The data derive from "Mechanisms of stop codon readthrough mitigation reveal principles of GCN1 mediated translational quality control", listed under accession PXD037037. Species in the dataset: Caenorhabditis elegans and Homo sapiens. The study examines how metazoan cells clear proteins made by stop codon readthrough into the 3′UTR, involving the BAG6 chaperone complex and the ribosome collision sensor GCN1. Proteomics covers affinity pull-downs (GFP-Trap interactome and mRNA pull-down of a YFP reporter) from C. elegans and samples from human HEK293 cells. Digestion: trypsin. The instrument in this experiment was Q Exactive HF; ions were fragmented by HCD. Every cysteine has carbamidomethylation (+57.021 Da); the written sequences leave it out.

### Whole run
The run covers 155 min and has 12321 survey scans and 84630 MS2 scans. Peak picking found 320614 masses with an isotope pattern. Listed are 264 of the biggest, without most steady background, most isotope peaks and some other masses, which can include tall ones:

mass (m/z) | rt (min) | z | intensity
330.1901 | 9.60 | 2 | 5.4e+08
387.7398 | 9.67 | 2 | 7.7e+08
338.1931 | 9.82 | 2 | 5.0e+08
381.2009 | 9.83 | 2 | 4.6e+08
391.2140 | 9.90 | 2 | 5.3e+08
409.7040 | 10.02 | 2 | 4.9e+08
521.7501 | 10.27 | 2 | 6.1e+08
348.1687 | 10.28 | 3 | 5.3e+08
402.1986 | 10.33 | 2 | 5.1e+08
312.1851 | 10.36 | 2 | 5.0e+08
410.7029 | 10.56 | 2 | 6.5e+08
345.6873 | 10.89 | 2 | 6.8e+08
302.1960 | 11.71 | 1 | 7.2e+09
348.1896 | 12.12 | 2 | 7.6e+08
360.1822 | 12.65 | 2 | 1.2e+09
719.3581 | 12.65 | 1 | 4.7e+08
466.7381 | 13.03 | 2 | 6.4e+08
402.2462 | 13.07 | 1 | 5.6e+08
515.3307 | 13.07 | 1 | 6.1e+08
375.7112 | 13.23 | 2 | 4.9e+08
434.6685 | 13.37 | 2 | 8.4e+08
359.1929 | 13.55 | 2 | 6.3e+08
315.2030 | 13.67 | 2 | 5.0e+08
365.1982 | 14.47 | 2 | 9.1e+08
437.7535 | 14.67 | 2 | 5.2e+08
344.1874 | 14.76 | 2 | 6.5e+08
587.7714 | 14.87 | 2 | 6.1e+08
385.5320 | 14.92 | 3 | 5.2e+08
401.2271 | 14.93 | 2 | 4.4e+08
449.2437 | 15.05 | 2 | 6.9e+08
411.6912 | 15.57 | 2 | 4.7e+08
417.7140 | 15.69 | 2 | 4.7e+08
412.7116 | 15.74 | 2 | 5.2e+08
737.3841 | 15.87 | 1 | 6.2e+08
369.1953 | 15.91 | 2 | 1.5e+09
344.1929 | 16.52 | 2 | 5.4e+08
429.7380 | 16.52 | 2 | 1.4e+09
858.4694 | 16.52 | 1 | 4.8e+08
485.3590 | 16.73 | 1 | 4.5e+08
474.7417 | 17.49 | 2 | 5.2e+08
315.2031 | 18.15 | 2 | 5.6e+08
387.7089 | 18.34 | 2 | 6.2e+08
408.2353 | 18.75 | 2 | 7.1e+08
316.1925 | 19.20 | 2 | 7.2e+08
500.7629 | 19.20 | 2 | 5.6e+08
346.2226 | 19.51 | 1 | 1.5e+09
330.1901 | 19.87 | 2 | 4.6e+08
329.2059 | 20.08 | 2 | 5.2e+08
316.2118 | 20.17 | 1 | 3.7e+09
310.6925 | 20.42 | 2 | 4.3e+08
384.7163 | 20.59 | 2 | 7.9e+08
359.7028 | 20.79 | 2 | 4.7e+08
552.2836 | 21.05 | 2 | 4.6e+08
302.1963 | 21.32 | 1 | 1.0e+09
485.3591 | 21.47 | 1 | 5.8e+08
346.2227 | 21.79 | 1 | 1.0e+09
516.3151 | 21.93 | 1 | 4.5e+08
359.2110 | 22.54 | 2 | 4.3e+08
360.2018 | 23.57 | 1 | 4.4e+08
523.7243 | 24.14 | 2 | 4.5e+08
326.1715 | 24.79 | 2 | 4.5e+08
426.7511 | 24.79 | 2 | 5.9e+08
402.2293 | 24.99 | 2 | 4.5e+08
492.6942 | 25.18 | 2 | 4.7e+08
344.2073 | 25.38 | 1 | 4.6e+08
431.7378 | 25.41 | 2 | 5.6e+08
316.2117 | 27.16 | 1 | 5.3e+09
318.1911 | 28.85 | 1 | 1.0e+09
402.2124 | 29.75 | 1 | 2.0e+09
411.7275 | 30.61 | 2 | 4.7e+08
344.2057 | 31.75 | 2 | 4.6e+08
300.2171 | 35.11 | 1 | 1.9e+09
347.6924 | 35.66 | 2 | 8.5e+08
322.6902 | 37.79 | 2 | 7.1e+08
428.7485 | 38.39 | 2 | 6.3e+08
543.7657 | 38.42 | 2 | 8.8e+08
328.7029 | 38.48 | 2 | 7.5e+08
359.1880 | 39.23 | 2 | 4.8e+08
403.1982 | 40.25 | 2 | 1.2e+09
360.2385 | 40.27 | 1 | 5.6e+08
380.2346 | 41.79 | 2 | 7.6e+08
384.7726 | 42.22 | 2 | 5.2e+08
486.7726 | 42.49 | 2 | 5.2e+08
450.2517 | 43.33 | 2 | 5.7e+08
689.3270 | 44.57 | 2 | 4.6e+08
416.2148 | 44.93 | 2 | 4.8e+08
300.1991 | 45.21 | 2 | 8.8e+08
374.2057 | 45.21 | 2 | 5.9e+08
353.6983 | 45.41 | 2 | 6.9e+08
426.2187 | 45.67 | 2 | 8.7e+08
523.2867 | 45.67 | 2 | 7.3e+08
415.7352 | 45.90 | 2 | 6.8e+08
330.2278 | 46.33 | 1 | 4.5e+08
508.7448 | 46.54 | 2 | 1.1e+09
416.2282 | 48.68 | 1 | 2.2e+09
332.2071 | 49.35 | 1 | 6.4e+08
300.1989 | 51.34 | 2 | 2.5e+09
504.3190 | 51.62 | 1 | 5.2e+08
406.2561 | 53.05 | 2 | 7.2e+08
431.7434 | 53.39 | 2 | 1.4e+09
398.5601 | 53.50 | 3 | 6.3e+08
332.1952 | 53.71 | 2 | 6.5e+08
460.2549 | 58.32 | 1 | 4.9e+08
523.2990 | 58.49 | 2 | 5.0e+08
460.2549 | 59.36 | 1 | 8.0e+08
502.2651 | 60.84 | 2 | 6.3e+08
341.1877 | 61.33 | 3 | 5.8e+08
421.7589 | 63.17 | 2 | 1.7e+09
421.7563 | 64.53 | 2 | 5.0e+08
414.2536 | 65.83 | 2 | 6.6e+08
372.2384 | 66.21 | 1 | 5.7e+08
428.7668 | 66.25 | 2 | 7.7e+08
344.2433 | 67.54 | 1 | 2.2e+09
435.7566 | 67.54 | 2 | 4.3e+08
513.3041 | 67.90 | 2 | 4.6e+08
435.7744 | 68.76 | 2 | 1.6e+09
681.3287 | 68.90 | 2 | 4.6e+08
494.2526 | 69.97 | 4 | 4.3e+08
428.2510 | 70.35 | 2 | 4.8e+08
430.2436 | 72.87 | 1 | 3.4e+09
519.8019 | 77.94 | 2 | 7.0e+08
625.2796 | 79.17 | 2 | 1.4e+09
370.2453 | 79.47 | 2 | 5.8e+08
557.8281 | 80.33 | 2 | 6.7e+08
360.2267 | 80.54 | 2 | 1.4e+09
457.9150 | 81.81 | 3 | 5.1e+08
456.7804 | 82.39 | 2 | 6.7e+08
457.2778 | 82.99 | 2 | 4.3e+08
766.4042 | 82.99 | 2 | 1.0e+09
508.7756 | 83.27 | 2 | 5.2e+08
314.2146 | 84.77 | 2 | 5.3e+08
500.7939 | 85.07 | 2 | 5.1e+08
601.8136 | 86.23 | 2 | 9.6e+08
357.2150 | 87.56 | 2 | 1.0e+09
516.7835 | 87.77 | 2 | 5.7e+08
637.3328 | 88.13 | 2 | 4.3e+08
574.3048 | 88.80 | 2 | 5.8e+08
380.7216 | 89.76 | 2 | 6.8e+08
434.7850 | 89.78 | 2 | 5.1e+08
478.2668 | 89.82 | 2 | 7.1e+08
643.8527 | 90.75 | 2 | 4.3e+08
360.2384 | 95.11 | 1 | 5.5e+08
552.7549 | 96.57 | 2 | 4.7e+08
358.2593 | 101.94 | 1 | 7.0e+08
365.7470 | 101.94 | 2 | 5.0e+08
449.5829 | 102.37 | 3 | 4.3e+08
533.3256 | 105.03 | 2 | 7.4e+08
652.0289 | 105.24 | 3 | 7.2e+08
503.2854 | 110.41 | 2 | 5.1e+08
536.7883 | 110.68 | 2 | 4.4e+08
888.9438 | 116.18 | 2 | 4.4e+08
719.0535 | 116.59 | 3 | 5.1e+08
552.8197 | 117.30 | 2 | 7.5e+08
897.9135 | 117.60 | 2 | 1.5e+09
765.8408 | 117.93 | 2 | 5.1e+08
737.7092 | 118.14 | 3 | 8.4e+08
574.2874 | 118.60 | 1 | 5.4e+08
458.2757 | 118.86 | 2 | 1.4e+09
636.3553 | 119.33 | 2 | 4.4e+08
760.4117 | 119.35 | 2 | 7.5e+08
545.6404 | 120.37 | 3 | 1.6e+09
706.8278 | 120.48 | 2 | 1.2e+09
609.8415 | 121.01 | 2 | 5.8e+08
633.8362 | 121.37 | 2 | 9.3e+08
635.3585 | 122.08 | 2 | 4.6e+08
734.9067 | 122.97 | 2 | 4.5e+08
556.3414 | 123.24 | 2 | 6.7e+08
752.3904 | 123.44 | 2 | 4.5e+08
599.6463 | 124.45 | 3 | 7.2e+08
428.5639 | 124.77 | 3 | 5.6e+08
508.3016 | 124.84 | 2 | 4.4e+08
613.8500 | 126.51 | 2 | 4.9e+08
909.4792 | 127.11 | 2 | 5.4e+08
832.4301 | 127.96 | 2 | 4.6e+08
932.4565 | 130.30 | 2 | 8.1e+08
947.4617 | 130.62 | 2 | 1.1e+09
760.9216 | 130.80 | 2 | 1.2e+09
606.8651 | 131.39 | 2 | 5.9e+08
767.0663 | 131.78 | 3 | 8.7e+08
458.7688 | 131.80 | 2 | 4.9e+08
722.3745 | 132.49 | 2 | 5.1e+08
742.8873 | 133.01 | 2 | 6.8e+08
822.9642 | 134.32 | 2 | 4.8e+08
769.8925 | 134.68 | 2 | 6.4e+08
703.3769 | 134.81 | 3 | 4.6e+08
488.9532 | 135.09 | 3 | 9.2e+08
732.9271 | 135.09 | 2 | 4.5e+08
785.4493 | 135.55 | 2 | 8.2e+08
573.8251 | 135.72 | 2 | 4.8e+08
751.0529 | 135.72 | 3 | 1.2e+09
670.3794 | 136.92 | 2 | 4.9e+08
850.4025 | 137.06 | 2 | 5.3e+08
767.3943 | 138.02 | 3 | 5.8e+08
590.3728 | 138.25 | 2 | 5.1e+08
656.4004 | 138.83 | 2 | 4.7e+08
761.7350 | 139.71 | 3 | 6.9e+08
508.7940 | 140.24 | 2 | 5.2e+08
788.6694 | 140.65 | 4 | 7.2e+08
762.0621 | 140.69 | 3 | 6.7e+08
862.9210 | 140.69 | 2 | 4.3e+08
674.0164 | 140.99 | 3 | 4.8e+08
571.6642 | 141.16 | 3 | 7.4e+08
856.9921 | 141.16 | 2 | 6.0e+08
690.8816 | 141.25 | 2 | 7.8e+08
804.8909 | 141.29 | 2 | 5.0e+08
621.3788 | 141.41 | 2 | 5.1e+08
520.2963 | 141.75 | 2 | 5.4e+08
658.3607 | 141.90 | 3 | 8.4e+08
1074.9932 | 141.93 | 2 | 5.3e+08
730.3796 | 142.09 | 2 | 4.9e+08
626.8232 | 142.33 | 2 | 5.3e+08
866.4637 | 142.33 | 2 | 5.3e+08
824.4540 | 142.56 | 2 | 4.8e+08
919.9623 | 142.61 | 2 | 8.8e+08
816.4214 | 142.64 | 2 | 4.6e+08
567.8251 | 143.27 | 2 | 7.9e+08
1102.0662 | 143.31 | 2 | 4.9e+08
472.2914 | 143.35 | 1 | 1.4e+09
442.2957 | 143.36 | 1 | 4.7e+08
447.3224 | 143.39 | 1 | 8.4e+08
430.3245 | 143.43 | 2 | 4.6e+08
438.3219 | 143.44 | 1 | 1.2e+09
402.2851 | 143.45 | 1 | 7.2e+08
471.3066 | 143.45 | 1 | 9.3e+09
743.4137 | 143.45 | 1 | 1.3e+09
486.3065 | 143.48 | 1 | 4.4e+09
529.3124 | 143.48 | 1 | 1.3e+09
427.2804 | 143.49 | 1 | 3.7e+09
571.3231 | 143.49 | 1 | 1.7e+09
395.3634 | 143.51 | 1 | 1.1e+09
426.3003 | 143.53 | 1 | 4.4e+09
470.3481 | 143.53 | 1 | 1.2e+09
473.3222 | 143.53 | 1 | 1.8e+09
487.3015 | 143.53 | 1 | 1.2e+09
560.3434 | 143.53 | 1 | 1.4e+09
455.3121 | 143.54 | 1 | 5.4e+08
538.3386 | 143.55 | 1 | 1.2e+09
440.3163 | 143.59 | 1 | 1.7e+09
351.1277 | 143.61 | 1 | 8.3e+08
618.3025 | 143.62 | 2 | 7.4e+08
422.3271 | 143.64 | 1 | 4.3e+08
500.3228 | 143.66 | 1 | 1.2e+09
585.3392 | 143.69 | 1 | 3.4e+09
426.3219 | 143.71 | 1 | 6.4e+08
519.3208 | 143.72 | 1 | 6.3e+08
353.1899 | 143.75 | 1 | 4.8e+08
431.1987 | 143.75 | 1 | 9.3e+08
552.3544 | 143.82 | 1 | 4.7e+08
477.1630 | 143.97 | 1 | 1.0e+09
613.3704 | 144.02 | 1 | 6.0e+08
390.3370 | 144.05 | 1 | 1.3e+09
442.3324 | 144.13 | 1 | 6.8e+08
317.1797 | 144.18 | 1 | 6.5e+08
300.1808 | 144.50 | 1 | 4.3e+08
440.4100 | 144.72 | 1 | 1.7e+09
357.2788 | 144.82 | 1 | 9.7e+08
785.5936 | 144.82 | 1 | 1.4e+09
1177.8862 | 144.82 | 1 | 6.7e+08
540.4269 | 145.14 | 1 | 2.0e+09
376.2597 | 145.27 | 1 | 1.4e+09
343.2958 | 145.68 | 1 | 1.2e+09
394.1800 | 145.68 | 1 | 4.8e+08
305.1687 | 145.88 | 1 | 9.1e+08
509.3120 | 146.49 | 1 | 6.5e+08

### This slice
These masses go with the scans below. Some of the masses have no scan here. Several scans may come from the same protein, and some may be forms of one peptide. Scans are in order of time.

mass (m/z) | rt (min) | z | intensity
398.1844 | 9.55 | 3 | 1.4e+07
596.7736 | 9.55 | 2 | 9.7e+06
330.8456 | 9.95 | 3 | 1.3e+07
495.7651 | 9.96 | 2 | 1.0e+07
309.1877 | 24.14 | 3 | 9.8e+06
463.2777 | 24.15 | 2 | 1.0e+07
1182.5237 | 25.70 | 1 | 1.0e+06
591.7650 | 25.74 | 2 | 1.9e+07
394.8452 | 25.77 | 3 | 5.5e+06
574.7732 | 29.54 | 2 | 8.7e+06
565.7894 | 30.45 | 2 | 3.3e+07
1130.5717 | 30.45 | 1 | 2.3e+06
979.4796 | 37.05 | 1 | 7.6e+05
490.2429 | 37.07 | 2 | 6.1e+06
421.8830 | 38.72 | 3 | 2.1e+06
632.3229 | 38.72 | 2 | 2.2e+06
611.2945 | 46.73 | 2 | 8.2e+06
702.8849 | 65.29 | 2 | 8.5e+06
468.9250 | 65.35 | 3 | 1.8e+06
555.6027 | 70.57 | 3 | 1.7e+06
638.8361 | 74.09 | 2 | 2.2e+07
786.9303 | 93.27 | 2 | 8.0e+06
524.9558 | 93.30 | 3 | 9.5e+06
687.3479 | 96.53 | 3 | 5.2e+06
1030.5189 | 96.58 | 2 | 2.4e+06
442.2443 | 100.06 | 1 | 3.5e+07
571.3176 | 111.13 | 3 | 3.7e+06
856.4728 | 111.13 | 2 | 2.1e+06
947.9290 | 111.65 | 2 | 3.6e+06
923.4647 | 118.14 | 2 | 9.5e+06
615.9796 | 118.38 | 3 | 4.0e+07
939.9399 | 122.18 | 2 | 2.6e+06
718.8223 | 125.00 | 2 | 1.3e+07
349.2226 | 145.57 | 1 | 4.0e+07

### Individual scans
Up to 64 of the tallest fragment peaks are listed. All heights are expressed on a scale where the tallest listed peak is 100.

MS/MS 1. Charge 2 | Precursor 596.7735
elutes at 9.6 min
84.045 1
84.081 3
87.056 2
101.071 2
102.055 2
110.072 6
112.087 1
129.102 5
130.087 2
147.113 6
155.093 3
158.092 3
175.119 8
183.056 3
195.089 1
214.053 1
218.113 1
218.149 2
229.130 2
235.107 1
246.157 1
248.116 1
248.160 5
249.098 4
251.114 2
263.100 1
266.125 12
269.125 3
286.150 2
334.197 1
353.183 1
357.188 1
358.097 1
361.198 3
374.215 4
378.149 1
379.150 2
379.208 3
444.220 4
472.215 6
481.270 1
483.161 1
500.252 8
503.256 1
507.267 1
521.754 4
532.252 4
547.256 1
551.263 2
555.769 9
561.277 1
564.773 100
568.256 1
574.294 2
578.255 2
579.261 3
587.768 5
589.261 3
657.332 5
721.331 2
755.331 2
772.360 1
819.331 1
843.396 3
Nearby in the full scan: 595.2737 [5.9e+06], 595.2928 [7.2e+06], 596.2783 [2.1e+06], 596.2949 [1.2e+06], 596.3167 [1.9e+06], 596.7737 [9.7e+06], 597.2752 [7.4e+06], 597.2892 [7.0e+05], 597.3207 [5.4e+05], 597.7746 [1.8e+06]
Assignments: [(175.12, "y1 +R"), (246.16, "y2 +A"), (374.22, "y3 +Q"), (503.26, "y4 +E"), (574.29, "y5 +A"), (721.33, "y6 +M[Oxidation]"), (532.25, "y9++ +RAD"), (286.15, "b2 +ER"), (357.19, "b3 +A"), (472.22, "b4 +D"), (819.33, "b7 +M[Oxidation]AE"), (158.09, "y1-NH3"), (229.13, "y2-NH3"), (657.33, "y6-CH4SO"), (772.36, "y7-CH4SO"), (843.40, "y8-CH4SO"), (500.25, "y9-CH4SO++"), (269.13, "b2-NH3"), (755.33, "b7-CH4SO"), (102.06, "a1"), (444.22, "a4"), (564.77, "prec-CH4SO++"), (587.77, "prec-H2O++"), (84.05, "imm. E-H2O"), (101.07, "imm. Q"), (112.09, "imm. R-NH3")]
Peptide matches:
* ERADM[Oxidation]AEQAR | 99%

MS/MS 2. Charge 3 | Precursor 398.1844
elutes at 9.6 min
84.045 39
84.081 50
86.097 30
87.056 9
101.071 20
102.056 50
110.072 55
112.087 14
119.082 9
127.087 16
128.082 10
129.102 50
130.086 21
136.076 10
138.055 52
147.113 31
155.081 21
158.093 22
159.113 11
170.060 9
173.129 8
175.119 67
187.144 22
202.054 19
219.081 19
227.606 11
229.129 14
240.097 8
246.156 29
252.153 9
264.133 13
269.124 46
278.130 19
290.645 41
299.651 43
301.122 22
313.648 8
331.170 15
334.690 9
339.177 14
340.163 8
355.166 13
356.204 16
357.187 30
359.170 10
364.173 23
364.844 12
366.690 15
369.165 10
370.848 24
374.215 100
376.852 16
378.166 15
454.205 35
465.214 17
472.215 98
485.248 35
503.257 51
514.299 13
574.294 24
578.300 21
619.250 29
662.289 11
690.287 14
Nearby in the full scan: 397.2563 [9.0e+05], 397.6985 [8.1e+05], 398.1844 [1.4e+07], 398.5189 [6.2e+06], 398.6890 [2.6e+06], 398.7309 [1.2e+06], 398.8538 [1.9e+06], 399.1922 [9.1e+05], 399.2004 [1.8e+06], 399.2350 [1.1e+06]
The same neutral mass as scan 1, at another charge and at about the same time. Shared peaks include scan 1's b3, b4, y1, y2, y3, y4 and y5.
Assignments: [(175.12, "y1 +R"), (246.16, "y2 +A"), (374.22, "y3 +Q"), (503.26, "y4 +E"), (574.29, "y5 +A"), (454.21, "y8++ +ADM[Oxidation]"), (357.19, "b3 +ERA"), (472.22, "b4 +D"), (619.25, "b5 +M[Oxidation]"), (690.29, "b6 +A"), (158.09, "y1-NH3"), (229.13, "y2-NH3"), (356.20, "y3-H2O"), (485.25, "y4-H2O"), (269.12, "b2-NH3"), (339.18, "b3-H2O"), (340.16, "b3-NH3"), (227.61, "b4-H2O++"), (301.12, "b5-H2O++"), (102.06, "a1"), (662.29, "a6"), (376.85, "prec-CH4SO+++"), (219.08, "internal-M[Oxidation]A"), (84.05, "imm. E-H2O"), (101.07, "imm. Q"), (112.09, "imm. R-NH3")]
Peptide matches:
* ERADM[Oxidation]AEQAR | 99%

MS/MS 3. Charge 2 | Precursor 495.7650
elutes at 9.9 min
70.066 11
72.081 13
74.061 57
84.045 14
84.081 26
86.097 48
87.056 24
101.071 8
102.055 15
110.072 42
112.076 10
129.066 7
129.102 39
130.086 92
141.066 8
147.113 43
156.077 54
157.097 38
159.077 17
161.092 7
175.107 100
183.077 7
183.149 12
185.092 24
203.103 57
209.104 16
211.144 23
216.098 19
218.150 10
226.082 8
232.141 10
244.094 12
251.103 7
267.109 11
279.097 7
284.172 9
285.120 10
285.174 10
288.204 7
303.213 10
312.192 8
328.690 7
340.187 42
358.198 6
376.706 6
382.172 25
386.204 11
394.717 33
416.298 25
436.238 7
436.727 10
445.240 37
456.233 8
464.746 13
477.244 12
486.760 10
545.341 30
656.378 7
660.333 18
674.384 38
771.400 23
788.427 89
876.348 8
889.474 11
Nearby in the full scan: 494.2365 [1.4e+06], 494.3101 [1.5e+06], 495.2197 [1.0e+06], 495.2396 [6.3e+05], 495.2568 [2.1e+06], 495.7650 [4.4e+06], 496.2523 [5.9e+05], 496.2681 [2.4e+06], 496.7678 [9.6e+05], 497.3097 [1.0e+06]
Assignments: [(147.11, "y1 +K"), (303.21, "y2 +R"), (416.30, "y3 +L"), (545.34, "y4 +E"), (674.38, "y5 +E"), (788.43, "y6 +N"), (394.72, "y6++"), (889.47, "y7 +T"), (445.24, "y7++"), (203.10, "b2 +TT"), (129.10, "y1-H2O"), (130.09, "y1-NH3"), (656.38, "y5-H2O"), (328.69, "y5-H2O++"), (771.40, "y6-NH3"), (386.20, "y6-NH3++"), (436.24, "y7-H2O++"), (436.73, "y7-NH3++"), (185.09, "b2-H2O"), (74.06, "a1"), (175.11, "a2"), (486.76, "prec-H2O++"), (216.10, "internal-TN"), (226.08, "internal-NE-H2O"), (244.09, "internal-NE"), (84.05, "imm. E-H2O"), (84.08, "imm. K-NH3"), (86.10, "imm. L/I"), (87.06, "imm. N"), (102.06, "imm. E")]
Peptide matches:
* TTNEELRK | 99%

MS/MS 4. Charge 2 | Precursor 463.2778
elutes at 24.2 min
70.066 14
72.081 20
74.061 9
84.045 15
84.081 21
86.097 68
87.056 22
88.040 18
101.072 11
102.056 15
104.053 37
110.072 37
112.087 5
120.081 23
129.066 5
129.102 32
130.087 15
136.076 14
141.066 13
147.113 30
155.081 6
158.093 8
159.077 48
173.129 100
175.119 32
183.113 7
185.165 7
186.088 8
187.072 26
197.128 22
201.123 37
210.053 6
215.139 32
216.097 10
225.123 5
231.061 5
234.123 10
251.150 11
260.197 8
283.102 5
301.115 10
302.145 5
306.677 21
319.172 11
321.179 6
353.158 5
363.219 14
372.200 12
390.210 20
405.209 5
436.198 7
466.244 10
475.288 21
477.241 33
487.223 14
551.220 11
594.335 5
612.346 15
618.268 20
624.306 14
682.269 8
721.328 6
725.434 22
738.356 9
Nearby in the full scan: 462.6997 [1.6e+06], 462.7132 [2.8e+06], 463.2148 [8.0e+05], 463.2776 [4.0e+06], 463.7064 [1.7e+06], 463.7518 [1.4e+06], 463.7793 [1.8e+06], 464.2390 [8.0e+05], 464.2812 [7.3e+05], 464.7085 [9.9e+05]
Assignments: [(147.11, "y1 +K"), (260.20, "y2 +L"), (475.29, "y4 +SQ"), (612.35, "y5 +H"), (306.68, "y5++"), (725.43, "y6 +L"), (363.22, "y6++"), (201.12, "b2 +TV"), (129.10, "y1-H2O"), (130.09, "y1-NH3"), (594.34, "y5-H2O"), (183.11, "b2-H2O"), (74.06, "a1"), (173.13, "a2"), (353.16, "internal-HSQ"), (466.24, "internal-LHSQ"), (72.08, "imm. V"), (84.05, "imm. Q-NH3"), (84.08, "imm. K-NH3"), (86.10, "imm. L/I"), (101.07, "imm. Q"), (110.07, "imm. H")]
Peptide matches:
* TVLHSQLK | 99%

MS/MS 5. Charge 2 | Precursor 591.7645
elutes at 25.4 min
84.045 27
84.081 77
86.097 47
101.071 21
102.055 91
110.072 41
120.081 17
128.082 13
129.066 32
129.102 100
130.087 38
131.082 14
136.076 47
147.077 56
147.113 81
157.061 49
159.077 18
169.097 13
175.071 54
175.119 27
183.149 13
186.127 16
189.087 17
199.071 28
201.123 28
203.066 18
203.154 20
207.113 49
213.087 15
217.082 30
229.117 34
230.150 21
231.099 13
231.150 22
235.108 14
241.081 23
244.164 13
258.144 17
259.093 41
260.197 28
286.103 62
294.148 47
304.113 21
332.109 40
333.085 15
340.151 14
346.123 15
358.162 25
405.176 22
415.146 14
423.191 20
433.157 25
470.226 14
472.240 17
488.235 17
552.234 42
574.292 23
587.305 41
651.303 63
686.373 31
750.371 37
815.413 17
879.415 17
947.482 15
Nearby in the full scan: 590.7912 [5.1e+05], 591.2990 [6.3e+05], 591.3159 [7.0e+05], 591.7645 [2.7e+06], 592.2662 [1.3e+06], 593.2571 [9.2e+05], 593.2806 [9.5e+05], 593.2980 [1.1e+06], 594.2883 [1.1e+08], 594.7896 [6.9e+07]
Assignments: [(147.11, "y1 +K"), (294.15, "y2 +M[Oxidation]"), (423.19, "y3 +E"), (552.23, "y4 +E"), (651.30, "y5 +V"), (750.37, "y6 +V"), (879.42, "y7 +E"), (175.07, "b2 +SS"), (304.11, "b3 +E"), (433.16, "b4 +E"), (129.10, "y1-H2O"), (130.09, "y1-NH3"), (230.15, "y2-CH4SO"), (405.18, "y3-H2O"), (488.24, "y4-CH4SO"), (587.31, "y5-CH4SO"), (686.37, "y6-CH4SO"), (815.41, "y7-CH4SO"), (157.06, "b2-H2O"), (286.10, "b3-H2O"), (415.15, "b4-H2O"), (147.08, "a2"), (340.15, "internal-EEV-H2O"), (346.12, "internal-SEE"), (358.16, "internal-EEV"), (84.05, "imm. E-H2O"), (84.08, "imm. K-NH3"), (102.06, "imm. E")]
Peptide matches:
* SSEEVVEEM[Oxidation]K | 99%

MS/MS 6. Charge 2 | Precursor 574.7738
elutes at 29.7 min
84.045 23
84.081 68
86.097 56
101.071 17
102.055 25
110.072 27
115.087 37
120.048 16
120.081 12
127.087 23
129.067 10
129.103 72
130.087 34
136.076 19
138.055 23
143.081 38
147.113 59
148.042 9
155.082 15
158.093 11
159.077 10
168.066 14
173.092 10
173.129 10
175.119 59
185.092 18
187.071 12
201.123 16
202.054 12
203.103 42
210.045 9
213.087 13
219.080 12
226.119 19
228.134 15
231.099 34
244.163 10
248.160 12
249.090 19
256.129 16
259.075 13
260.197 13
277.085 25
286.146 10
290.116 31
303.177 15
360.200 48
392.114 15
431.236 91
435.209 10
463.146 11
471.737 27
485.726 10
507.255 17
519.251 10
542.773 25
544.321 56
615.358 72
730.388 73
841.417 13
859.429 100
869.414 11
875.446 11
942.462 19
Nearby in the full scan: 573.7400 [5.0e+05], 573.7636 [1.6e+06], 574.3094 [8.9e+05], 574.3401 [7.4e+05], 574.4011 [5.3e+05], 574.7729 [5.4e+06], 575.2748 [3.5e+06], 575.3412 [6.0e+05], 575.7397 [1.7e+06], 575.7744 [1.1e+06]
Assignments: [(175.12, "y1 +R"), (303.18, "y2 +Q"), (360.20, "y3 +G"), (431.24, "y4 +A"), (544.32, "y5 +L"), (615.36, "y6 +A"), (730.39, "y7 +D"), (859.43, "y8 +E"), (143.08, "b2 +AA"), (290.12, "b3 +M[Oxidation]"), (158.09, "y1-NH3"), (841.42, "y8-H2O"), (942.46, "y9-CH4SO"), (226.12, "b3-CH4SO"), (115.09, "a2"), (542.77, "prec-CH4SO++"), (129.07, "internal-AG"), (159.08, "internal-DA-CO"), (187.07, "internal-DA"), (219.08, "internal-AM[Oxidation]"), (249.09, "internal-M[Oxidation]E-CO"), (259.08, "internal-M[Oxidation]E-H2O"), (277.09, "internal-M[Oxidation]E"), (392.11, "internal-M[Oxidation]ED"), (463.15, "internal-AM[Oxidation]ED"), (84.05, "imm. E-H2O"), (86.10, "imm. L/I"), (101.07, "imm. Q"), (102.06, "imm. E")]
Peptide matches:
* AAM[Oxidation]EDALAGQR | 99%

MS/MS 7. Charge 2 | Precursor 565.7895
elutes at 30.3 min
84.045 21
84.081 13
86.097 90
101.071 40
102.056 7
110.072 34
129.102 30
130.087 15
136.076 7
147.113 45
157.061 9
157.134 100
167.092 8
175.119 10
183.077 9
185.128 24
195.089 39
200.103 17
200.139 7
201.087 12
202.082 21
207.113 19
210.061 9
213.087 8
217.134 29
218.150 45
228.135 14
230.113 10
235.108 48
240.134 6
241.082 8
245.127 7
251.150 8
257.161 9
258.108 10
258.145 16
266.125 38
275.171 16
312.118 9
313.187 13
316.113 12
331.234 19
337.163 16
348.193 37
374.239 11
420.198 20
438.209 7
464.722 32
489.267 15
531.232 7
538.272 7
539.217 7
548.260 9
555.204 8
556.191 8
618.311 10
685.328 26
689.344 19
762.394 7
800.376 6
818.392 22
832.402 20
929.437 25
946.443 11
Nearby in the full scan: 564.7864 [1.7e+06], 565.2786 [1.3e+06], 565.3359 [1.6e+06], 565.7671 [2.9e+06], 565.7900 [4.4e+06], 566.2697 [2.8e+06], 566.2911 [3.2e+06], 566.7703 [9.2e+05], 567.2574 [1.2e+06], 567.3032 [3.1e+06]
Assignments: [(147.11, "y1 +K"), (275.17, "y2 +Q"), (374.24, "y3 +V"), (489.27, "y4 +D"), (618.31, "y5 +E"), (689.34, "y6 +A"), (818.39, "y7 +E"), (946.44, "y8 +Q"), (185.13, "b2 +AI"), (313.19, "b3 +Q"), (129.10, "y1-H2O"), (130.09, "y1-NH3"), (257.16, "y2-H2O"), (258.15, "y2-NH3"), (800.38, "y7-H2O"), (464.72, "y8-H2O++"), (157.13, "a2"), (316.11, "internal-AED"), (84.05, "imm. E-H2O"), (84.08, "imm. K-NH3"), (86.10, "imm. L/I"), (101.07, "imm. Q"), (102.06, "imm. E")]
Peptide matches:
* AIQEAEDVQK | 99%

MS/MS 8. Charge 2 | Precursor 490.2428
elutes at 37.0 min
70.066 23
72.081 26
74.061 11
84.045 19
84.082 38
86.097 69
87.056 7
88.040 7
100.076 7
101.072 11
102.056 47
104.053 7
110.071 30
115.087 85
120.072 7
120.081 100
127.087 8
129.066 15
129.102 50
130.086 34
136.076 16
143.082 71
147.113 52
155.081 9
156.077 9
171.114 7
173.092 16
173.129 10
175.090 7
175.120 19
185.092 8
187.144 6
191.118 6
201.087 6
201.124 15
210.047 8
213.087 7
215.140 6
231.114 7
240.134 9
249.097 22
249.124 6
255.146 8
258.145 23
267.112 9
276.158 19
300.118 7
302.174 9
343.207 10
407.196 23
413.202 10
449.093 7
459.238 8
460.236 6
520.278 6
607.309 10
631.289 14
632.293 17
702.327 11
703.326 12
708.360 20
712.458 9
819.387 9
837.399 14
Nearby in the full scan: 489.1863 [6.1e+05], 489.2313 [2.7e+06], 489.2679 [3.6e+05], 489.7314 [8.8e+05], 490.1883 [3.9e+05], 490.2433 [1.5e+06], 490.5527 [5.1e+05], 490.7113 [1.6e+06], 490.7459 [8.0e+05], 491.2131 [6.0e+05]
Assignments: [(147.11, "y1 +K"), (276.16, "y2 +E"), (407.20, "y3 +M"), (520.28, "y4 +L"), (607.31, "y5 +S"), (708.36, "y6 +T"), (837.40, "y7 +E"), (143.08, "b2 +AA"), (129.10, "y1-H2O"), (130.09, "y1-NH3"), (258.15, "y2-H2O"), (819.39, "y7-H2O"), (115.09, "a2"), (302.17, "internal-TSL"), (74.06, "imm. T"), (84.05, "imm. E-H2O"), (84.08, "imm. K-NH3"), (86.10, "imm. L/I"), (102.06, "imm. E"), (104.05, "imm. M")]
Peptide matches:
* AAETSLMEK | 99%

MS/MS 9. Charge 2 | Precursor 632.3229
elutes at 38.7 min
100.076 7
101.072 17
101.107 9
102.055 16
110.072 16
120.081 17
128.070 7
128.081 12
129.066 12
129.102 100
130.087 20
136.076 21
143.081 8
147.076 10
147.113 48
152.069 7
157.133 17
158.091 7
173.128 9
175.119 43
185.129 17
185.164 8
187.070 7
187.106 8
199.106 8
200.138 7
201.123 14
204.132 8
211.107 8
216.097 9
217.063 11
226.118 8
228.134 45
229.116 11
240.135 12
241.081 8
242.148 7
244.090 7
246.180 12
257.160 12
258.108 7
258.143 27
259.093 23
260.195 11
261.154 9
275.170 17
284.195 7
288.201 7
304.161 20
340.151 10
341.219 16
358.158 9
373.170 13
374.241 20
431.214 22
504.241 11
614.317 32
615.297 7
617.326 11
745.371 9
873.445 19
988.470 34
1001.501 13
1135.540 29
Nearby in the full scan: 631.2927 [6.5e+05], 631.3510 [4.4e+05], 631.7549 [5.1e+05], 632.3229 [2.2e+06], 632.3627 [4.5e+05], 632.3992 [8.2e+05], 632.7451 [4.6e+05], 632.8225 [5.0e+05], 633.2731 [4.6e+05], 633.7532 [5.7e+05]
Assignments: [(175.12, "y1 +R"), (304.16, "y2 +E"), (504.24, "y4 +AE"), (617.33, "y5 +L"), (873.45, "y7 +QQ"), (988.47, "y8 +D"), (1135.54, "y9 +F"), (158.09, "y1-NH3"), (101.11, "a1"), (101.07, "imm. Q"), (102.06, "imm. E"), (120.08, "imm. F")]
Peptide matches:
* KFDQQLAEER | 99%

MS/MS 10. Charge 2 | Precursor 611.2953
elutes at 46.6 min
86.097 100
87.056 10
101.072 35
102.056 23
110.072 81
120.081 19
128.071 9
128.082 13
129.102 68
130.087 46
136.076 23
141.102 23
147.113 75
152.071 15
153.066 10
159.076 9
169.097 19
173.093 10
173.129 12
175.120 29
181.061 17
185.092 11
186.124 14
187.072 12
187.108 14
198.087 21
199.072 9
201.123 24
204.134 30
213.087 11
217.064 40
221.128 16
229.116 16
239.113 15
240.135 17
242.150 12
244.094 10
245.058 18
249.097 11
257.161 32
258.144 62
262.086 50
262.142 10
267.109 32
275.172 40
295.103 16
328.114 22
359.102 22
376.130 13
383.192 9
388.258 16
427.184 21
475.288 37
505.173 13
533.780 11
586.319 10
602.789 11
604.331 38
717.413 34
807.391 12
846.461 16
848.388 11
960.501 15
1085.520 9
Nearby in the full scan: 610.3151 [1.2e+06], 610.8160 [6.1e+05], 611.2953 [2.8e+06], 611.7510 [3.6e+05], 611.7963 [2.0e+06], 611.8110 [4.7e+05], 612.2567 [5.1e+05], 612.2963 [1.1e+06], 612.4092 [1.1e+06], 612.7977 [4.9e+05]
Assignments: [(147.11, "y1 +K"), (275.17, "y2 +Q"), (388.26, "y3 +I"), (475.29, "y4 +S"), (604.33, "y5 +E"), (717.41, "y6 +L"), (846.46, "y7 +E"), (960.50, "y8 +N"), (262.09, "b2 +M[Oxidation]N"), (376.13, "b3 +N"), (505.17, "b4 +E"), (129.10, "y1-H2O"), (130.09, "y1-NH3"), (257.16, "y2-H2O"), (258.14, "y2-NH3"), (586.32, "y5-H2O"), (198.09, "b2-CH4SO"), (245.06, "b2-NH3"), (359.10, "b3-NH3"), (173.13, "internal-SI-CO"), (201.12, "internal-SI"), (242.15, "internal-IQ"), (244.09, "internal-NE"), (86.10, "imm. L/I"), (87.06, "imm. N"), (101.07, "imm. Q"), (102.06, "imm. E")]
Peptide matches:
* M[Oxidation]NNELESIQK | 99%

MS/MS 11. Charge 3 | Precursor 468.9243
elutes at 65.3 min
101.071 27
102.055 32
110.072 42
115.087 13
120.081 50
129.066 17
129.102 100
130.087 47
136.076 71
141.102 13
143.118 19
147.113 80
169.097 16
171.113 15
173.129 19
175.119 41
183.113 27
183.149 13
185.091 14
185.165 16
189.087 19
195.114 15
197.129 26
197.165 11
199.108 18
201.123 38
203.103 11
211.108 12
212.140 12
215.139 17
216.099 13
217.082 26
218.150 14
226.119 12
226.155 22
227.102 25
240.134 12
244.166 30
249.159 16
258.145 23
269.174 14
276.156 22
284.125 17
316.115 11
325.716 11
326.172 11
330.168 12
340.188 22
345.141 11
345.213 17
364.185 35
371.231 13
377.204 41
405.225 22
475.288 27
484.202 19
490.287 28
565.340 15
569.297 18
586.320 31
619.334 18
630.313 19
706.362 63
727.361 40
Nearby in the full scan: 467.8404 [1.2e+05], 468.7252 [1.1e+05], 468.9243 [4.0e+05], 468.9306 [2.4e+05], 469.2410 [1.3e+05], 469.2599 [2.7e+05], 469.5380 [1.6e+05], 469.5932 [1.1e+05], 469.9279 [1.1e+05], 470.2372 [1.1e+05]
Assignments: [(147.11, "y1 +K"), (276.16, "y2 +E"), (377.20, "y3 +T"), (490.29, "y4 +L"), (619.33, "y5 +E"), (706.36, "y6 +S"), (371.23, "b3 +KIE"), (586.32, "b5 +SQ"), (129.10, "y1-H2O"), (130.09, "y1-NH3"), (258.15, "y2-H2O"), (569.30, "b5-NH3"), (330.17, "internal-IES"), (345.14, "internal-ESQ"), (101.07, "imm. Q"), (102.06, "imm. E")]
Peptide matches:
* KIESQISELTEK | 99%

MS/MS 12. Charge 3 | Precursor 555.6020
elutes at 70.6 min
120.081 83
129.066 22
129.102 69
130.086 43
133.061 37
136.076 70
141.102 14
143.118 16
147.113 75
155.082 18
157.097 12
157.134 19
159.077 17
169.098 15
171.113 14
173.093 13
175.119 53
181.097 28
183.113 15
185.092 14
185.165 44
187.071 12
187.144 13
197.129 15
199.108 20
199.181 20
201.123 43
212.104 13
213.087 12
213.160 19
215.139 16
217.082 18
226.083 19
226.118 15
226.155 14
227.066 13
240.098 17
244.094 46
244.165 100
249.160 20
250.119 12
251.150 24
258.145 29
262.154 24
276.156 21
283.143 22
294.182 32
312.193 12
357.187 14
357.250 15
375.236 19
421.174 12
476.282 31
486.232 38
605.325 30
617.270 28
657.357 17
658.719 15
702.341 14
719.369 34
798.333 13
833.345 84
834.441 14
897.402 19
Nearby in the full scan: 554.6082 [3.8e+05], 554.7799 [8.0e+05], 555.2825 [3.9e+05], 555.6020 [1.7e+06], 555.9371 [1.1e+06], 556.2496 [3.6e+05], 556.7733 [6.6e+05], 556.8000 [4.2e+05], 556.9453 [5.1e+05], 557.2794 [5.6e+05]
Assignments: [(175.12, "y1 +R"), (262.15, "y2 +S"), (375.24, "y3 +L"), (476.28, "y4 +T"), (605.33, "y5 +E"), (719.37, "y6 +N"), (357.19, "b3 +RAE"), (486.23, "b4 +E"), (617.27, "b5 +M"), (833.35, "b7 +TD")]
Peptide matches:
* RAEEMTDLNETLSR | 99%

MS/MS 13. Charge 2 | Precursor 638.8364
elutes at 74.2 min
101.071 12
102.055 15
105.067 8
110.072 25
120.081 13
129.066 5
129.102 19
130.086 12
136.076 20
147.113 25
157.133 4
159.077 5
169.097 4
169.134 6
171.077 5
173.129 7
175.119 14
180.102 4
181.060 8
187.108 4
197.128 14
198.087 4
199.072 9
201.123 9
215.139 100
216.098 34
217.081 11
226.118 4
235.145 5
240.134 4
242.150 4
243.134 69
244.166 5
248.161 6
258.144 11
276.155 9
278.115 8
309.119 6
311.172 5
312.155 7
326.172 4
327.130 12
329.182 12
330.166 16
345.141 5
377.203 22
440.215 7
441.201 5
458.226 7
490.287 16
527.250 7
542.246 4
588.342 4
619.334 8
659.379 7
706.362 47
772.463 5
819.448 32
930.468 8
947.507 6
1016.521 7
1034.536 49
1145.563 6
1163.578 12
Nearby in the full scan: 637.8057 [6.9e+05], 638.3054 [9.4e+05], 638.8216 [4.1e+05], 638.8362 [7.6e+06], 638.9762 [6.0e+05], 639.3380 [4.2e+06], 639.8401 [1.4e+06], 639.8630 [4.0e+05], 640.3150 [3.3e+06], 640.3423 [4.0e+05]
Relative to scan 11, this peptide measures about 128.09 Da lighter. Recurring here: scan 11's y1, y2, y3, y4, y5 and y6. Moved by the same mass: scan 11's b3 to 243.13 (b2 here), b5 to 458.23 (b4 here).
Assignments: [(147.11, "y1 +K"), (276.16, "y2 +E"), (377.20, "y3 +T"), (490.29, "y4 +L"), (619.33, "y5 +E"), (706.36, "y6 +S"), (819.45, "y7 +I"), (947.51, "y8 +Q"), (1034.54, "y9 +S"), (1163.58, "y10 +E"), (243.13, "b2 +IE"), (330.17, "b3 +S"), (458.23, "b4 +Q"), (129.10, "y1-H2O"), (130.09, "y1-NH3"), (258.14, "y2-H2O"), (1016.52, "y9-H2O"), (1145.56, "y10-H2O"), (312.16, "b3-H2O"), (440.22, "b4-H2O"), (441.20, "b4-NH3"), (215.14, "a2"), (173.13, "internal-IS-CO"), (198.09, "internal-SQ-H2O"), (199.07, "internal-ES-H2O"), (201.12, "internal-IS"), (216.10, "internal-SQ"), (217.08, "internal-ES"), (242.15, "internal-QI"), (311.17, "internal-SQI-H2O"), (327.13, "internal-ESQ-H2O"), (329.18, "internal-SQI"), (345.14, "internal-ESQ"), (101.07, "imm. Q"), (102.06, "imm. E")]
Peptide matches:
* IESQISELTEK | 99%

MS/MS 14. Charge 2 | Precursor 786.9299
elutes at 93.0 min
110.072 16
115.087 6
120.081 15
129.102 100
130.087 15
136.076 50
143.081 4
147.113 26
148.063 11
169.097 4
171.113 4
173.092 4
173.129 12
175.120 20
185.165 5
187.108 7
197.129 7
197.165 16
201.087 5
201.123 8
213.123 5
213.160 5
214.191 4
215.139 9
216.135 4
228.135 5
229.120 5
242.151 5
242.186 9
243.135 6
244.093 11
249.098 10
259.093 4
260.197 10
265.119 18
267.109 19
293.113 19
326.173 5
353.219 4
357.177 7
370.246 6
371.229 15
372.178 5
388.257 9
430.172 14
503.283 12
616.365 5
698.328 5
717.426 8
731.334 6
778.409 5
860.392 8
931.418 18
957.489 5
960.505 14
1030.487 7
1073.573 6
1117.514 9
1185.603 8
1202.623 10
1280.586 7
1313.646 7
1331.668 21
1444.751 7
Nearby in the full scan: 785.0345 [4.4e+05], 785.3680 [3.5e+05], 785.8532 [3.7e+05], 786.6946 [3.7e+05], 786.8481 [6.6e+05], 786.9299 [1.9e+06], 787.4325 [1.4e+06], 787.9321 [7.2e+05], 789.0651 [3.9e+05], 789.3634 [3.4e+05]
Assignments: [(147.11, "y1 +K"), (260.20, "y2 +L"), (388.26, "y3 +Q"), (503.28, "y4 +D"), (616.37, "y5 +I"), (960.51, "y8 +NET"), (1073.57, "y9 +L"), (1202.62, "y10 +E"), (1331.67, "y11 +E"), (1444.75, "y12 +I"), (242.19, "b2 +KI"), (371.23, "b3 +E"), (957.49, "b8"), (1185.60, "b10 +ID"), (1313.65, "b11 +Q"), (129.10, "y1-H2O"), (130.09, "y1-NH3"), (370.25, "y3-H2O"), (353.22, "b3-H2O"), (214.19, "a2"), (778.41, "prec-NH3++"), (357.18, "internal-ELN"), (372.18, "internal-IEE")]
Peptide matches:
* KIEELNETIDQLK | 99%

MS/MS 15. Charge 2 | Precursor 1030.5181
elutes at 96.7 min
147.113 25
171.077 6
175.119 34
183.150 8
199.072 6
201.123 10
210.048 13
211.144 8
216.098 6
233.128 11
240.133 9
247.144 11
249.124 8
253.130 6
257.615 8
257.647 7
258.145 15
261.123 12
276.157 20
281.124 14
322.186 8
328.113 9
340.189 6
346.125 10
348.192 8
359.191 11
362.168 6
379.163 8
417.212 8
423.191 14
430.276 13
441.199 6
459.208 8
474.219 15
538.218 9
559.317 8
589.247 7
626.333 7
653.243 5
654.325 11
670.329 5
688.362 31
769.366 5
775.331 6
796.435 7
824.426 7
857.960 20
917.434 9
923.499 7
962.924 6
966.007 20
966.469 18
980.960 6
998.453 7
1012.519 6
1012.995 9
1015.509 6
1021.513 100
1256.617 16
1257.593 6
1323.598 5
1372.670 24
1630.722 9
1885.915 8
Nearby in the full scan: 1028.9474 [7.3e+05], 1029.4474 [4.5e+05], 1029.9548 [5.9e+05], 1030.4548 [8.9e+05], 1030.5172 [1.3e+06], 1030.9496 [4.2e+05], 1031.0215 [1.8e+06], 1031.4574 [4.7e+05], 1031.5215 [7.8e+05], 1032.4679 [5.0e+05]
Assignments: [(175.12, "y1 +R"), (430.28, "y4 +LAA"), (559.32, "y5 +E"), (688.36, "y6 +E"), (917.43, "y8 +ND"), (857.96, "y15++"), (346.13, "b3 +ESE"), (459.21, "b4 +L"), (1372.67, "b12"), (1885.92, "b17"), (1256.62, "y11-NH3"), (199.07, "b2-H2O"), (328.11, "b3-H2O"), (441.20, "b4-H2O"), (769.37, "b7-H2O"), (1021.51, "prec-H2O++"), (201.12, "internal-LS"), (216.10, "internal-SQ")]
Peptide matches:
* ESELSQISIRNDEELAAR | 90%

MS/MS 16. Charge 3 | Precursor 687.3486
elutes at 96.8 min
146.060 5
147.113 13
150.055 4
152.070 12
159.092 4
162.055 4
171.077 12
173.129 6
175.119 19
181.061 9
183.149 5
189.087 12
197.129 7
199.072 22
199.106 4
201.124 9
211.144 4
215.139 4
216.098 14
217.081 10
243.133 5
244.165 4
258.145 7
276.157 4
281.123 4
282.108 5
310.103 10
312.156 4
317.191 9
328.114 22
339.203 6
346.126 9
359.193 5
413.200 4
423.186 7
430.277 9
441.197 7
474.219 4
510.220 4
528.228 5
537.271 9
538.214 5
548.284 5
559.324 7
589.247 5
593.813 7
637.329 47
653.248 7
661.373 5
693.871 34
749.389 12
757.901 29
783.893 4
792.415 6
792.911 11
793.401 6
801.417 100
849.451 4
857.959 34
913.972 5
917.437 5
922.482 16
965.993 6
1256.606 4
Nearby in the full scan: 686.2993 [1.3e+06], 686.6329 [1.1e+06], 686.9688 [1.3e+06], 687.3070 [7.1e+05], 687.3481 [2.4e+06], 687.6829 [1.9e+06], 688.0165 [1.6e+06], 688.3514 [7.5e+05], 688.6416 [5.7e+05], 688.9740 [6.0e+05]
The same neutral mass as scan 15, at another charge and at about the same time. Shared peaks include scan 15's b3, y1, y4, y5, y8 and y15++.
Assignments: [(175.12, "y1 +R"), (317.19, "y3 +AA"), (430.28, "y4 +L"), (559.32, "y5 +E"), (917.44, "y8 +NDE"), (537.27, "y9++ +R"), (593.81, "y10++ +I"), (637.33, "y11++ +S"), (693.87, "y12++ +I"), (757.90, "y13++ +Q"), (801.42, "y14++ +S"), (857.96, "y15++ +L"), (922.48, "y16++ +E"), (965.99, "y17++ +S"), (217.08, "b2 +ES"), (346.13, "b3 +E"), (749.39, "y13-NH3++"), (792.42, "y14-H2O++"), (792.91, "y14-NH3++"), (849.45, "y15-NH3++"), (913.97, "y16-NH3++"), (199.07, "b2-H2O"), (328.11, "b3-H2O"), (441.20, "b4-H2O"), (528.23, "b5-H2O"), (189.09, "a2"), (173.13, "internal-LS-CO"), (201.12, "internal-LS"), (215.14, "internal-EL-CO"), (216.10, "internal-SQ"), (243.13, "internal-EL")]
Peptide matches:
* ESELSQISIRNDEELAAR | 99%

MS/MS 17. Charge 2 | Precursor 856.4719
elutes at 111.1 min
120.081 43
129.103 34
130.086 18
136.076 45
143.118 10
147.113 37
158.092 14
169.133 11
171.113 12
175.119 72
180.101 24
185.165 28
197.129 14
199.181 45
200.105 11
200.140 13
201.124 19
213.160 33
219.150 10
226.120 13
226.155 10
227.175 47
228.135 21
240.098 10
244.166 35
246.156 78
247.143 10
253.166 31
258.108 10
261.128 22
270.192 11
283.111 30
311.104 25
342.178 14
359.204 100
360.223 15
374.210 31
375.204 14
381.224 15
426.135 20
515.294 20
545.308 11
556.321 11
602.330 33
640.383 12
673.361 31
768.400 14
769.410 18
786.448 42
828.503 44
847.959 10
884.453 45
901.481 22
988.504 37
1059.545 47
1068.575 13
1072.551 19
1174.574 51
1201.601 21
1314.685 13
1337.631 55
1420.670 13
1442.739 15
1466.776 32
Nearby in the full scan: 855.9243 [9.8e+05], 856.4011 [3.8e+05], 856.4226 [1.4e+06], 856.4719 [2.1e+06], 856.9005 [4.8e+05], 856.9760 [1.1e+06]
Assignments: [(175.12, "y1 +R"), (246.16, "y2 +A"), (375.20, "y3 +E"), (545.31, "y5 +AV"), (828.50, "y8 +LAV"), (1072.55, "y10 +ED"), (1201.60, "y11 +E"), (1314.69, "y12 +L"), (1442.74, "y13 +Q"), (270.19, "b2 +IR"), (640.38, "b5 +QLE"), (769.41, "b6 +E"), (884.45, "b7 +D"), (1068.58, "b9 +LA"), (1466.78, "b13"), (158.09, "y1-NH3"), (253.17, "b2-NH3"), (381.22, "b3-NH3"), (847.96, "prec-NH3++")]
Peptide matches:
* IRQLEEDLAVAVEAR | 99%

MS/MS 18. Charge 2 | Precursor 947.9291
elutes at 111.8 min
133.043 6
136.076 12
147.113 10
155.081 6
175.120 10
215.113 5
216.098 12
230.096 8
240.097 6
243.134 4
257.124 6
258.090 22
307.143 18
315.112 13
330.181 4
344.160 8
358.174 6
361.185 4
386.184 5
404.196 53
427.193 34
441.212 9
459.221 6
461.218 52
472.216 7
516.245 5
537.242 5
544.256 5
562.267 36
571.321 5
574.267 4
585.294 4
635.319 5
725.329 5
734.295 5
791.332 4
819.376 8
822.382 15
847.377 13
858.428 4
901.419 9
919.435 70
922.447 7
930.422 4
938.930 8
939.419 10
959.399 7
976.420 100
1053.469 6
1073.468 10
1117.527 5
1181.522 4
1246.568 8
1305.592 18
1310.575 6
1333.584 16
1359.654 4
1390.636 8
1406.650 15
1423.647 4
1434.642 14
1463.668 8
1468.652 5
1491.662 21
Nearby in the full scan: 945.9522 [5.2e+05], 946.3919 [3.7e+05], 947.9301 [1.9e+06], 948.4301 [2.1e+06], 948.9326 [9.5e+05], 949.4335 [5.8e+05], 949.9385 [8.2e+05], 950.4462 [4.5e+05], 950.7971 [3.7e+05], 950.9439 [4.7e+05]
Assignments: [(175.12, "y1 +R"), (635.32, "y5"), (922.45, "y8 +TAD"), (1053.47, "y9 +M"), (1181.52, "y10 +Q"), (1310.58, "y11 +E"), (1423.65, "y12 +L"), (216.10, "b2 +SQ"), (344.16, "b3 +Q"), (472.22, "b4 +Q"), (585.29, "b5 +L"), (571.32, "y5-CH4SO"), (858.43, "y8-CH4SO"), (1117.53, "y10-CH4SO"), (1246.57, "y11-CH4SO"), (1359.65, "y12-CH4SO"), (1406.65, "y12-NH3"), (938.93, "prec-H2O++"), (939.42, "prec-NH3++")]
Peptide matches:
* SQQQLEQMTADLAM[Oxidation]ER | 80%
* something unlisted | 20%

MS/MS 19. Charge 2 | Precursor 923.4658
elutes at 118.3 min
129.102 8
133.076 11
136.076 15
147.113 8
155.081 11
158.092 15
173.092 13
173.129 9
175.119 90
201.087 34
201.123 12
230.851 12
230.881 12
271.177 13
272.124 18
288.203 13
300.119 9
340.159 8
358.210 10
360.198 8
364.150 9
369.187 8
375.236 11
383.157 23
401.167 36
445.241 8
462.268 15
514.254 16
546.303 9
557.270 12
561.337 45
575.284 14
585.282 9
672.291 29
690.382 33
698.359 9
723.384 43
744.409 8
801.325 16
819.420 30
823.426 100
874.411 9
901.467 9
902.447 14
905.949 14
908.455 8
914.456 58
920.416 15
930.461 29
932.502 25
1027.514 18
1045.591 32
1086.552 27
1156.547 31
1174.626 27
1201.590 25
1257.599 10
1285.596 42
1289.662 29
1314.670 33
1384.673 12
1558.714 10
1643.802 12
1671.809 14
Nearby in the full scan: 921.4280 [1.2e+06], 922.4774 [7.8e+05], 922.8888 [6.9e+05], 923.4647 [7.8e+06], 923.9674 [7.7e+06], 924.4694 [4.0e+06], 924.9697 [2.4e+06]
Assignments: [(175.12, "y1 +R"), (288.20, "y2 +L"), (375.24, "y3 +S"), (462.27, "y4 +S"), (561.34, "y5 +V"), (690.38, "y6 +E"), (819.42, "y7 +E"), (932.50, "y8 +I"), (1045.59, "y9 +L"), (1174.63, "y10 +E"), (1289.66, "y11 +D"), (723.38, "y12++ +R"), (823.43, "y14++ +AE"), (201.09, "b2 +AE"), (272.12, "b3 +A"), (401.17, "b4 +E"), (557.27, "b5 +R"), (672.29, "b6 +D"), (1027.51, "b9 +ELI"), (514.25, "b9++"), (1156.55, "b10 +E"), (1285.60, "b11 +E"), (1384.67, "b12 +V"), (1558.71, "b14 +SS"), (1671.81, "b15 +L"), (158.09, "y1-NH3"), (271.18, "y2-NH3"), (358.21, "y3-NH3"), (445.24, "y4-NH3"), (383.16, "b4-H2O"), (173.09, "a2"), (1257.60, "a11"), (914.46, "prec-H2O++"), (173.13, "internal-SL-CO"), (201.12, "internal-SL")]
Peptide matches:
* AEAERDELIEEVSSLR | 99%

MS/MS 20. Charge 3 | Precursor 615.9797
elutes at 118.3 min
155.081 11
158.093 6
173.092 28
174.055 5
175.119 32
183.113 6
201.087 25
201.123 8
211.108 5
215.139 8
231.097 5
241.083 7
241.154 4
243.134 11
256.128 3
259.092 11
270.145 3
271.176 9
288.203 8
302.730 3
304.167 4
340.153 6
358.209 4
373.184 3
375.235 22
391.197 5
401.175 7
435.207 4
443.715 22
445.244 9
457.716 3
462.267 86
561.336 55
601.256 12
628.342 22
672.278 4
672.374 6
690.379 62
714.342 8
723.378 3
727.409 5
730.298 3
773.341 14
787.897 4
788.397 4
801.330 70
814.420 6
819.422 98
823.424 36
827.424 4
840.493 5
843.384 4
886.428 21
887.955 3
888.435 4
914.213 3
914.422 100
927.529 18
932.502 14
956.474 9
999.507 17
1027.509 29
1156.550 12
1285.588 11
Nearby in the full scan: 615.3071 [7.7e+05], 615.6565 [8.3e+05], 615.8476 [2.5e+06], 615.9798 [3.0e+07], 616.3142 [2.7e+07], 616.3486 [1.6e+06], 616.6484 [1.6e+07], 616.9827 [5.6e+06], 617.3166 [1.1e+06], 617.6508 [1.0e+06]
Same neutral mass as scan 19, in a different charge state and at about the same time. The peaks in common include scan 19's y3, y4, y5, y6, y7, y8, y12++ and y14++.
Assignments: [(175.12, "y1 +R"), (288.20, "y2 +L"), (375.24, "y3 +S"), (462.27, "y4 +S"), (561.34, "y5 +V"), (690.38, "y6 +E"), (819.42, "y7 +E"), (932.50, "y8 +I"), (723.38, "y12++"), (823.42, "y14++ +AE"), (201.09, "b2 +AE"), (401.18, "b7++"), (914.42, "b8 +L"), (457.72, "b8++"), (1027.51, "b9 +I"), (1156.55, "b10 +E"), (1285.59, "b11 +E"), (158.09, "y1-NH3"), (271.18, "y2-NH3"), (358.21, "y3-NH3"), (445.24, "y4-NH3"), (672.37, "y6-H2O"), (814.42, "y14-H2O++"), (173.09, "a2"), (886.43, "a8"), (999.51, "a9"), (183.11, "internal-SL-H2O"), (201.12, "internal-SL"), (215.14, "internal-EL-CO"), (231.10, "internal-EE-CO"), (241.08, "internal-EE-H2O"), (243.13, "internal-EL"), (259.09, "internal-EE")]
Peptide matches:
* AEAERDELIEEVSSLR | 99%

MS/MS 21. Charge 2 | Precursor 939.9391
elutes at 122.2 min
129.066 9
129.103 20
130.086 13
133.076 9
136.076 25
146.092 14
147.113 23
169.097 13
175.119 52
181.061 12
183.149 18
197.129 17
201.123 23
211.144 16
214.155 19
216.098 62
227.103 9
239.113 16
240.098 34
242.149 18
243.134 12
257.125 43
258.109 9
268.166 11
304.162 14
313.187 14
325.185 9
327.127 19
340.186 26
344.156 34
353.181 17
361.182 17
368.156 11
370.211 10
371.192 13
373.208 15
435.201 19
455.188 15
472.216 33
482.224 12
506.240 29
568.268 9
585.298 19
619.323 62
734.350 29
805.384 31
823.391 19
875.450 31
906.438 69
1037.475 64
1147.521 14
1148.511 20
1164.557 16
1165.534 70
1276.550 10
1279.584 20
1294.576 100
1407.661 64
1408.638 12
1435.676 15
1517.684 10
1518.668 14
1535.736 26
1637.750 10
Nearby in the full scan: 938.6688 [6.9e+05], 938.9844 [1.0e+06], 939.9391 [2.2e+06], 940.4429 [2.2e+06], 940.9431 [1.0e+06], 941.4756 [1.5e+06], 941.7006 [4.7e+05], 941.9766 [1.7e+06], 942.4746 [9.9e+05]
Assignments: [(175.12, "y1 +R"), (304.16, "y2 +E"), (435.20, "y3 +M"), (506.24, "y4 +A"), (619.32, "y5 +L"), (734.35, "y6 +D"), (805.38, "y7 +A"), (906.44, "y8 +T"), (1037.48, "y9 +M"), (1165.53, "y10 +Q"), (1294.58, "y11 +E"), (1407.66, "y12 +L"), (216.10, "b2 +SQ"), (344.16, "b3 +Q"), (472.22, "b4 +Q"), (585.30, "b5 +L"), (1147.52, "y10-H2O"), (1148.51, "y10-NH3"), (823.39, "y14-H2O++"), (327.13, "b3-NH3"), (455.19, "b4-NH3"), (568.27, "b5-NH3"), (214.16, "internal-QL-CO"), (240.10, "internal-EQ-H2O"), (242.15, "internal-QL"), (243.13, "internal-LE"), (257.13, "internal-QQ"), (258.11, "internal-EQ"), (353.18, "internal-QLE-H2O"), (370.21, "internal-QQL"), (371.19, "internal-QLE")]
Peptide matches:
* SQQQLEQMTADLAMER | 99%

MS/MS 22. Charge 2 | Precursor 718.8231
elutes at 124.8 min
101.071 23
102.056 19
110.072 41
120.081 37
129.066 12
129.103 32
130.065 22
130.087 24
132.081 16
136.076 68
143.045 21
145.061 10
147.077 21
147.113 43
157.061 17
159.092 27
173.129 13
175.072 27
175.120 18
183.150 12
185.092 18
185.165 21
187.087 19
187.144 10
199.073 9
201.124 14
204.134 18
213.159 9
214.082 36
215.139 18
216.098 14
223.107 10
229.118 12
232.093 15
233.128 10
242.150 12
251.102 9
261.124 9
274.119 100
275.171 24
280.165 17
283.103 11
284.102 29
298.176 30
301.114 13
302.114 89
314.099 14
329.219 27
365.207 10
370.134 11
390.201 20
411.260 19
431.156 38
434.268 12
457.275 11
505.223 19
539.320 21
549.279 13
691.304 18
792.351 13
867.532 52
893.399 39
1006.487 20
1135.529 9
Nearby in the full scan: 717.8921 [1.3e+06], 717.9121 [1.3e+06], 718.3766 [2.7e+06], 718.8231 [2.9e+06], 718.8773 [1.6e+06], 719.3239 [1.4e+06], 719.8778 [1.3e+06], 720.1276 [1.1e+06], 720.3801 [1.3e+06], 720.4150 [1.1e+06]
Assignments: [(147.11, "y1 +K"), (204.13, "y2 +G"), (275.17, "y3 +A"), (390.20, "y4 +D"), (505.22, "y5 +D"), (691.30, "y6 +W"), (792.35, "y7 +T"), (893.40, "y8 +T"), (1006.49, "y9 +I"), (1135.53, "y10 +E"), (302.11, "b2 +DW"), (431.16, "b3 +E"), (129.10, "y1-H2O"), (130.09, "y1-NH3"), (284.10, "b2-H2O"), (274.12, "a2"), (102.06, "imm. E"), (159.09, "imm. W")]
Peptide matches:
* DWEITTWDDAGK | 99%

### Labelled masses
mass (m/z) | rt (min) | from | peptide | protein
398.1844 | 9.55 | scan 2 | ERADM[Oxidation]AEQAR | nmy-2
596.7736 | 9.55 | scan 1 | ERADM[Oxidation]AEQAR | nmy-2
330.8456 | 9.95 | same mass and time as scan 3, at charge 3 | TTNEELRK | spt-16
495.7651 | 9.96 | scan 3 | TTNEELRK | spt-16
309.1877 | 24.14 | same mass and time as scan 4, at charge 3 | TVLHSQLK | nmy-2
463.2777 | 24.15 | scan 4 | TVLHSQLK | nmy-2
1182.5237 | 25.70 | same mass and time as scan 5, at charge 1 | SSEEVVEEM[Oxidation]K | nmy-2
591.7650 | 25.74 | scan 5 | SSEEVVEEM[Oxidation]K | nmy-2
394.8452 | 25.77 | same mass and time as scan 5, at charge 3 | SSEEVVEEM[Oxidation]K | nmy-2
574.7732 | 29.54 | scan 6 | AAM[Oxidation]EDALAGQR | nmy-2
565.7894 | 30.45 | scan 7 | AIQEAEDVQK | nmy-2
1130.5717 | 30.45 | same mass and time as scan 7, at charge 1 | AIQEAEDVQK | nmy-2
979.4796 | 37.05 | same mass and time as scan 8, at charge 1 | AAETSLMEK | nmy-2
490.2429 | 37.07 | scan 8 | AAETSLMEK | nmy-2
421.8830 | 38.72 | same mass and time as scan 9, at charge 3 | KFDQQLAEER | nmy-2
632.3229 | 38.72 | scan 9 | KFDQQLAEER | nmy-2
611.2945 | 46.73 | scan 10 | M[Oxidation]NNELESIQK | nmy-2
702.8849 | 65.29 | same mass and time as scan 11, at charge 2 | KIESQISELTEK | nmy-2
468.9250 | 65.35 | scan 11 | KIESQISELTEK | nmy-2
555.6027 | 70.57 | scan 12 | RAEEMTDLNETLSR | nmy-2
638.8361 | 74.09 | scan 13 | IESQISELTEK | nmy-2
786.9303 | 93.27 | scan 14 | KIEELNETIDQLK | nmy-2
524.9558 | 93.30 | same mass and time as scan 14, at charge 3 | KIEELNETIDQLK | nmy-2
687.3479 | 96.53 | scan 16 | ESELSQISIRNDEELAAR | nmy-2
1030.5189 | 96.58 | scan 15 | ESELSQISIRNDEELAAR | nmy-2
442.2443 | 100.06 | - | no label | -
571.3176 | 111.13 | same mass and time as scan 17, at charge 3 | IRQLEEDLAVAVEAR | nmy-2
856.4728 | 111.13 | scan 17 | IRQLEEDLAVAVEAR | nmy-2
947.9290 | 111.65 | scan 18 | SQQQLEQMTADLAM[Oxidation]ER (uncertain) | nmy-2, if the peptide is right
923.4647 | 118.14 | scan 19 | AEAERDELIEEVSSLR | nmy-2
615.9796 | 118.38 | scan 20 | AEAERDELIEEVSSLR | nmy-2
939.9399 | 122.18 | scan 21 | SQQQLEQMTADLAMER | nmy-2
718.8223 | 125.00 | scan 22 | DWEITTWDDAGK | Secreted protein (Q23642)
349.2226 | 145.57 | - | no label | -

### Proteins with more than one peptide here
- Scans 1, 2, 4, 5, 6, 7, 8, 9, 10, 11, 12, 13, 14, 15, 16, 17, 19, 20 and 21: 16 peptides of Non-muscle myosin heavy chain II (nmy-2, Q22869). These scans cover residues 1099-1116, 1172-1179, 1199-1208, 1214-1226, 1266-1274, 1295-1304, 1348-1362, 1414-1423, 1433-1442, 1460-1469, 1629-1640, 1674-1684, 1714-1729, 1769-1784 and 1913-1926 of its 2003 residues. Scan 18 may belong here too.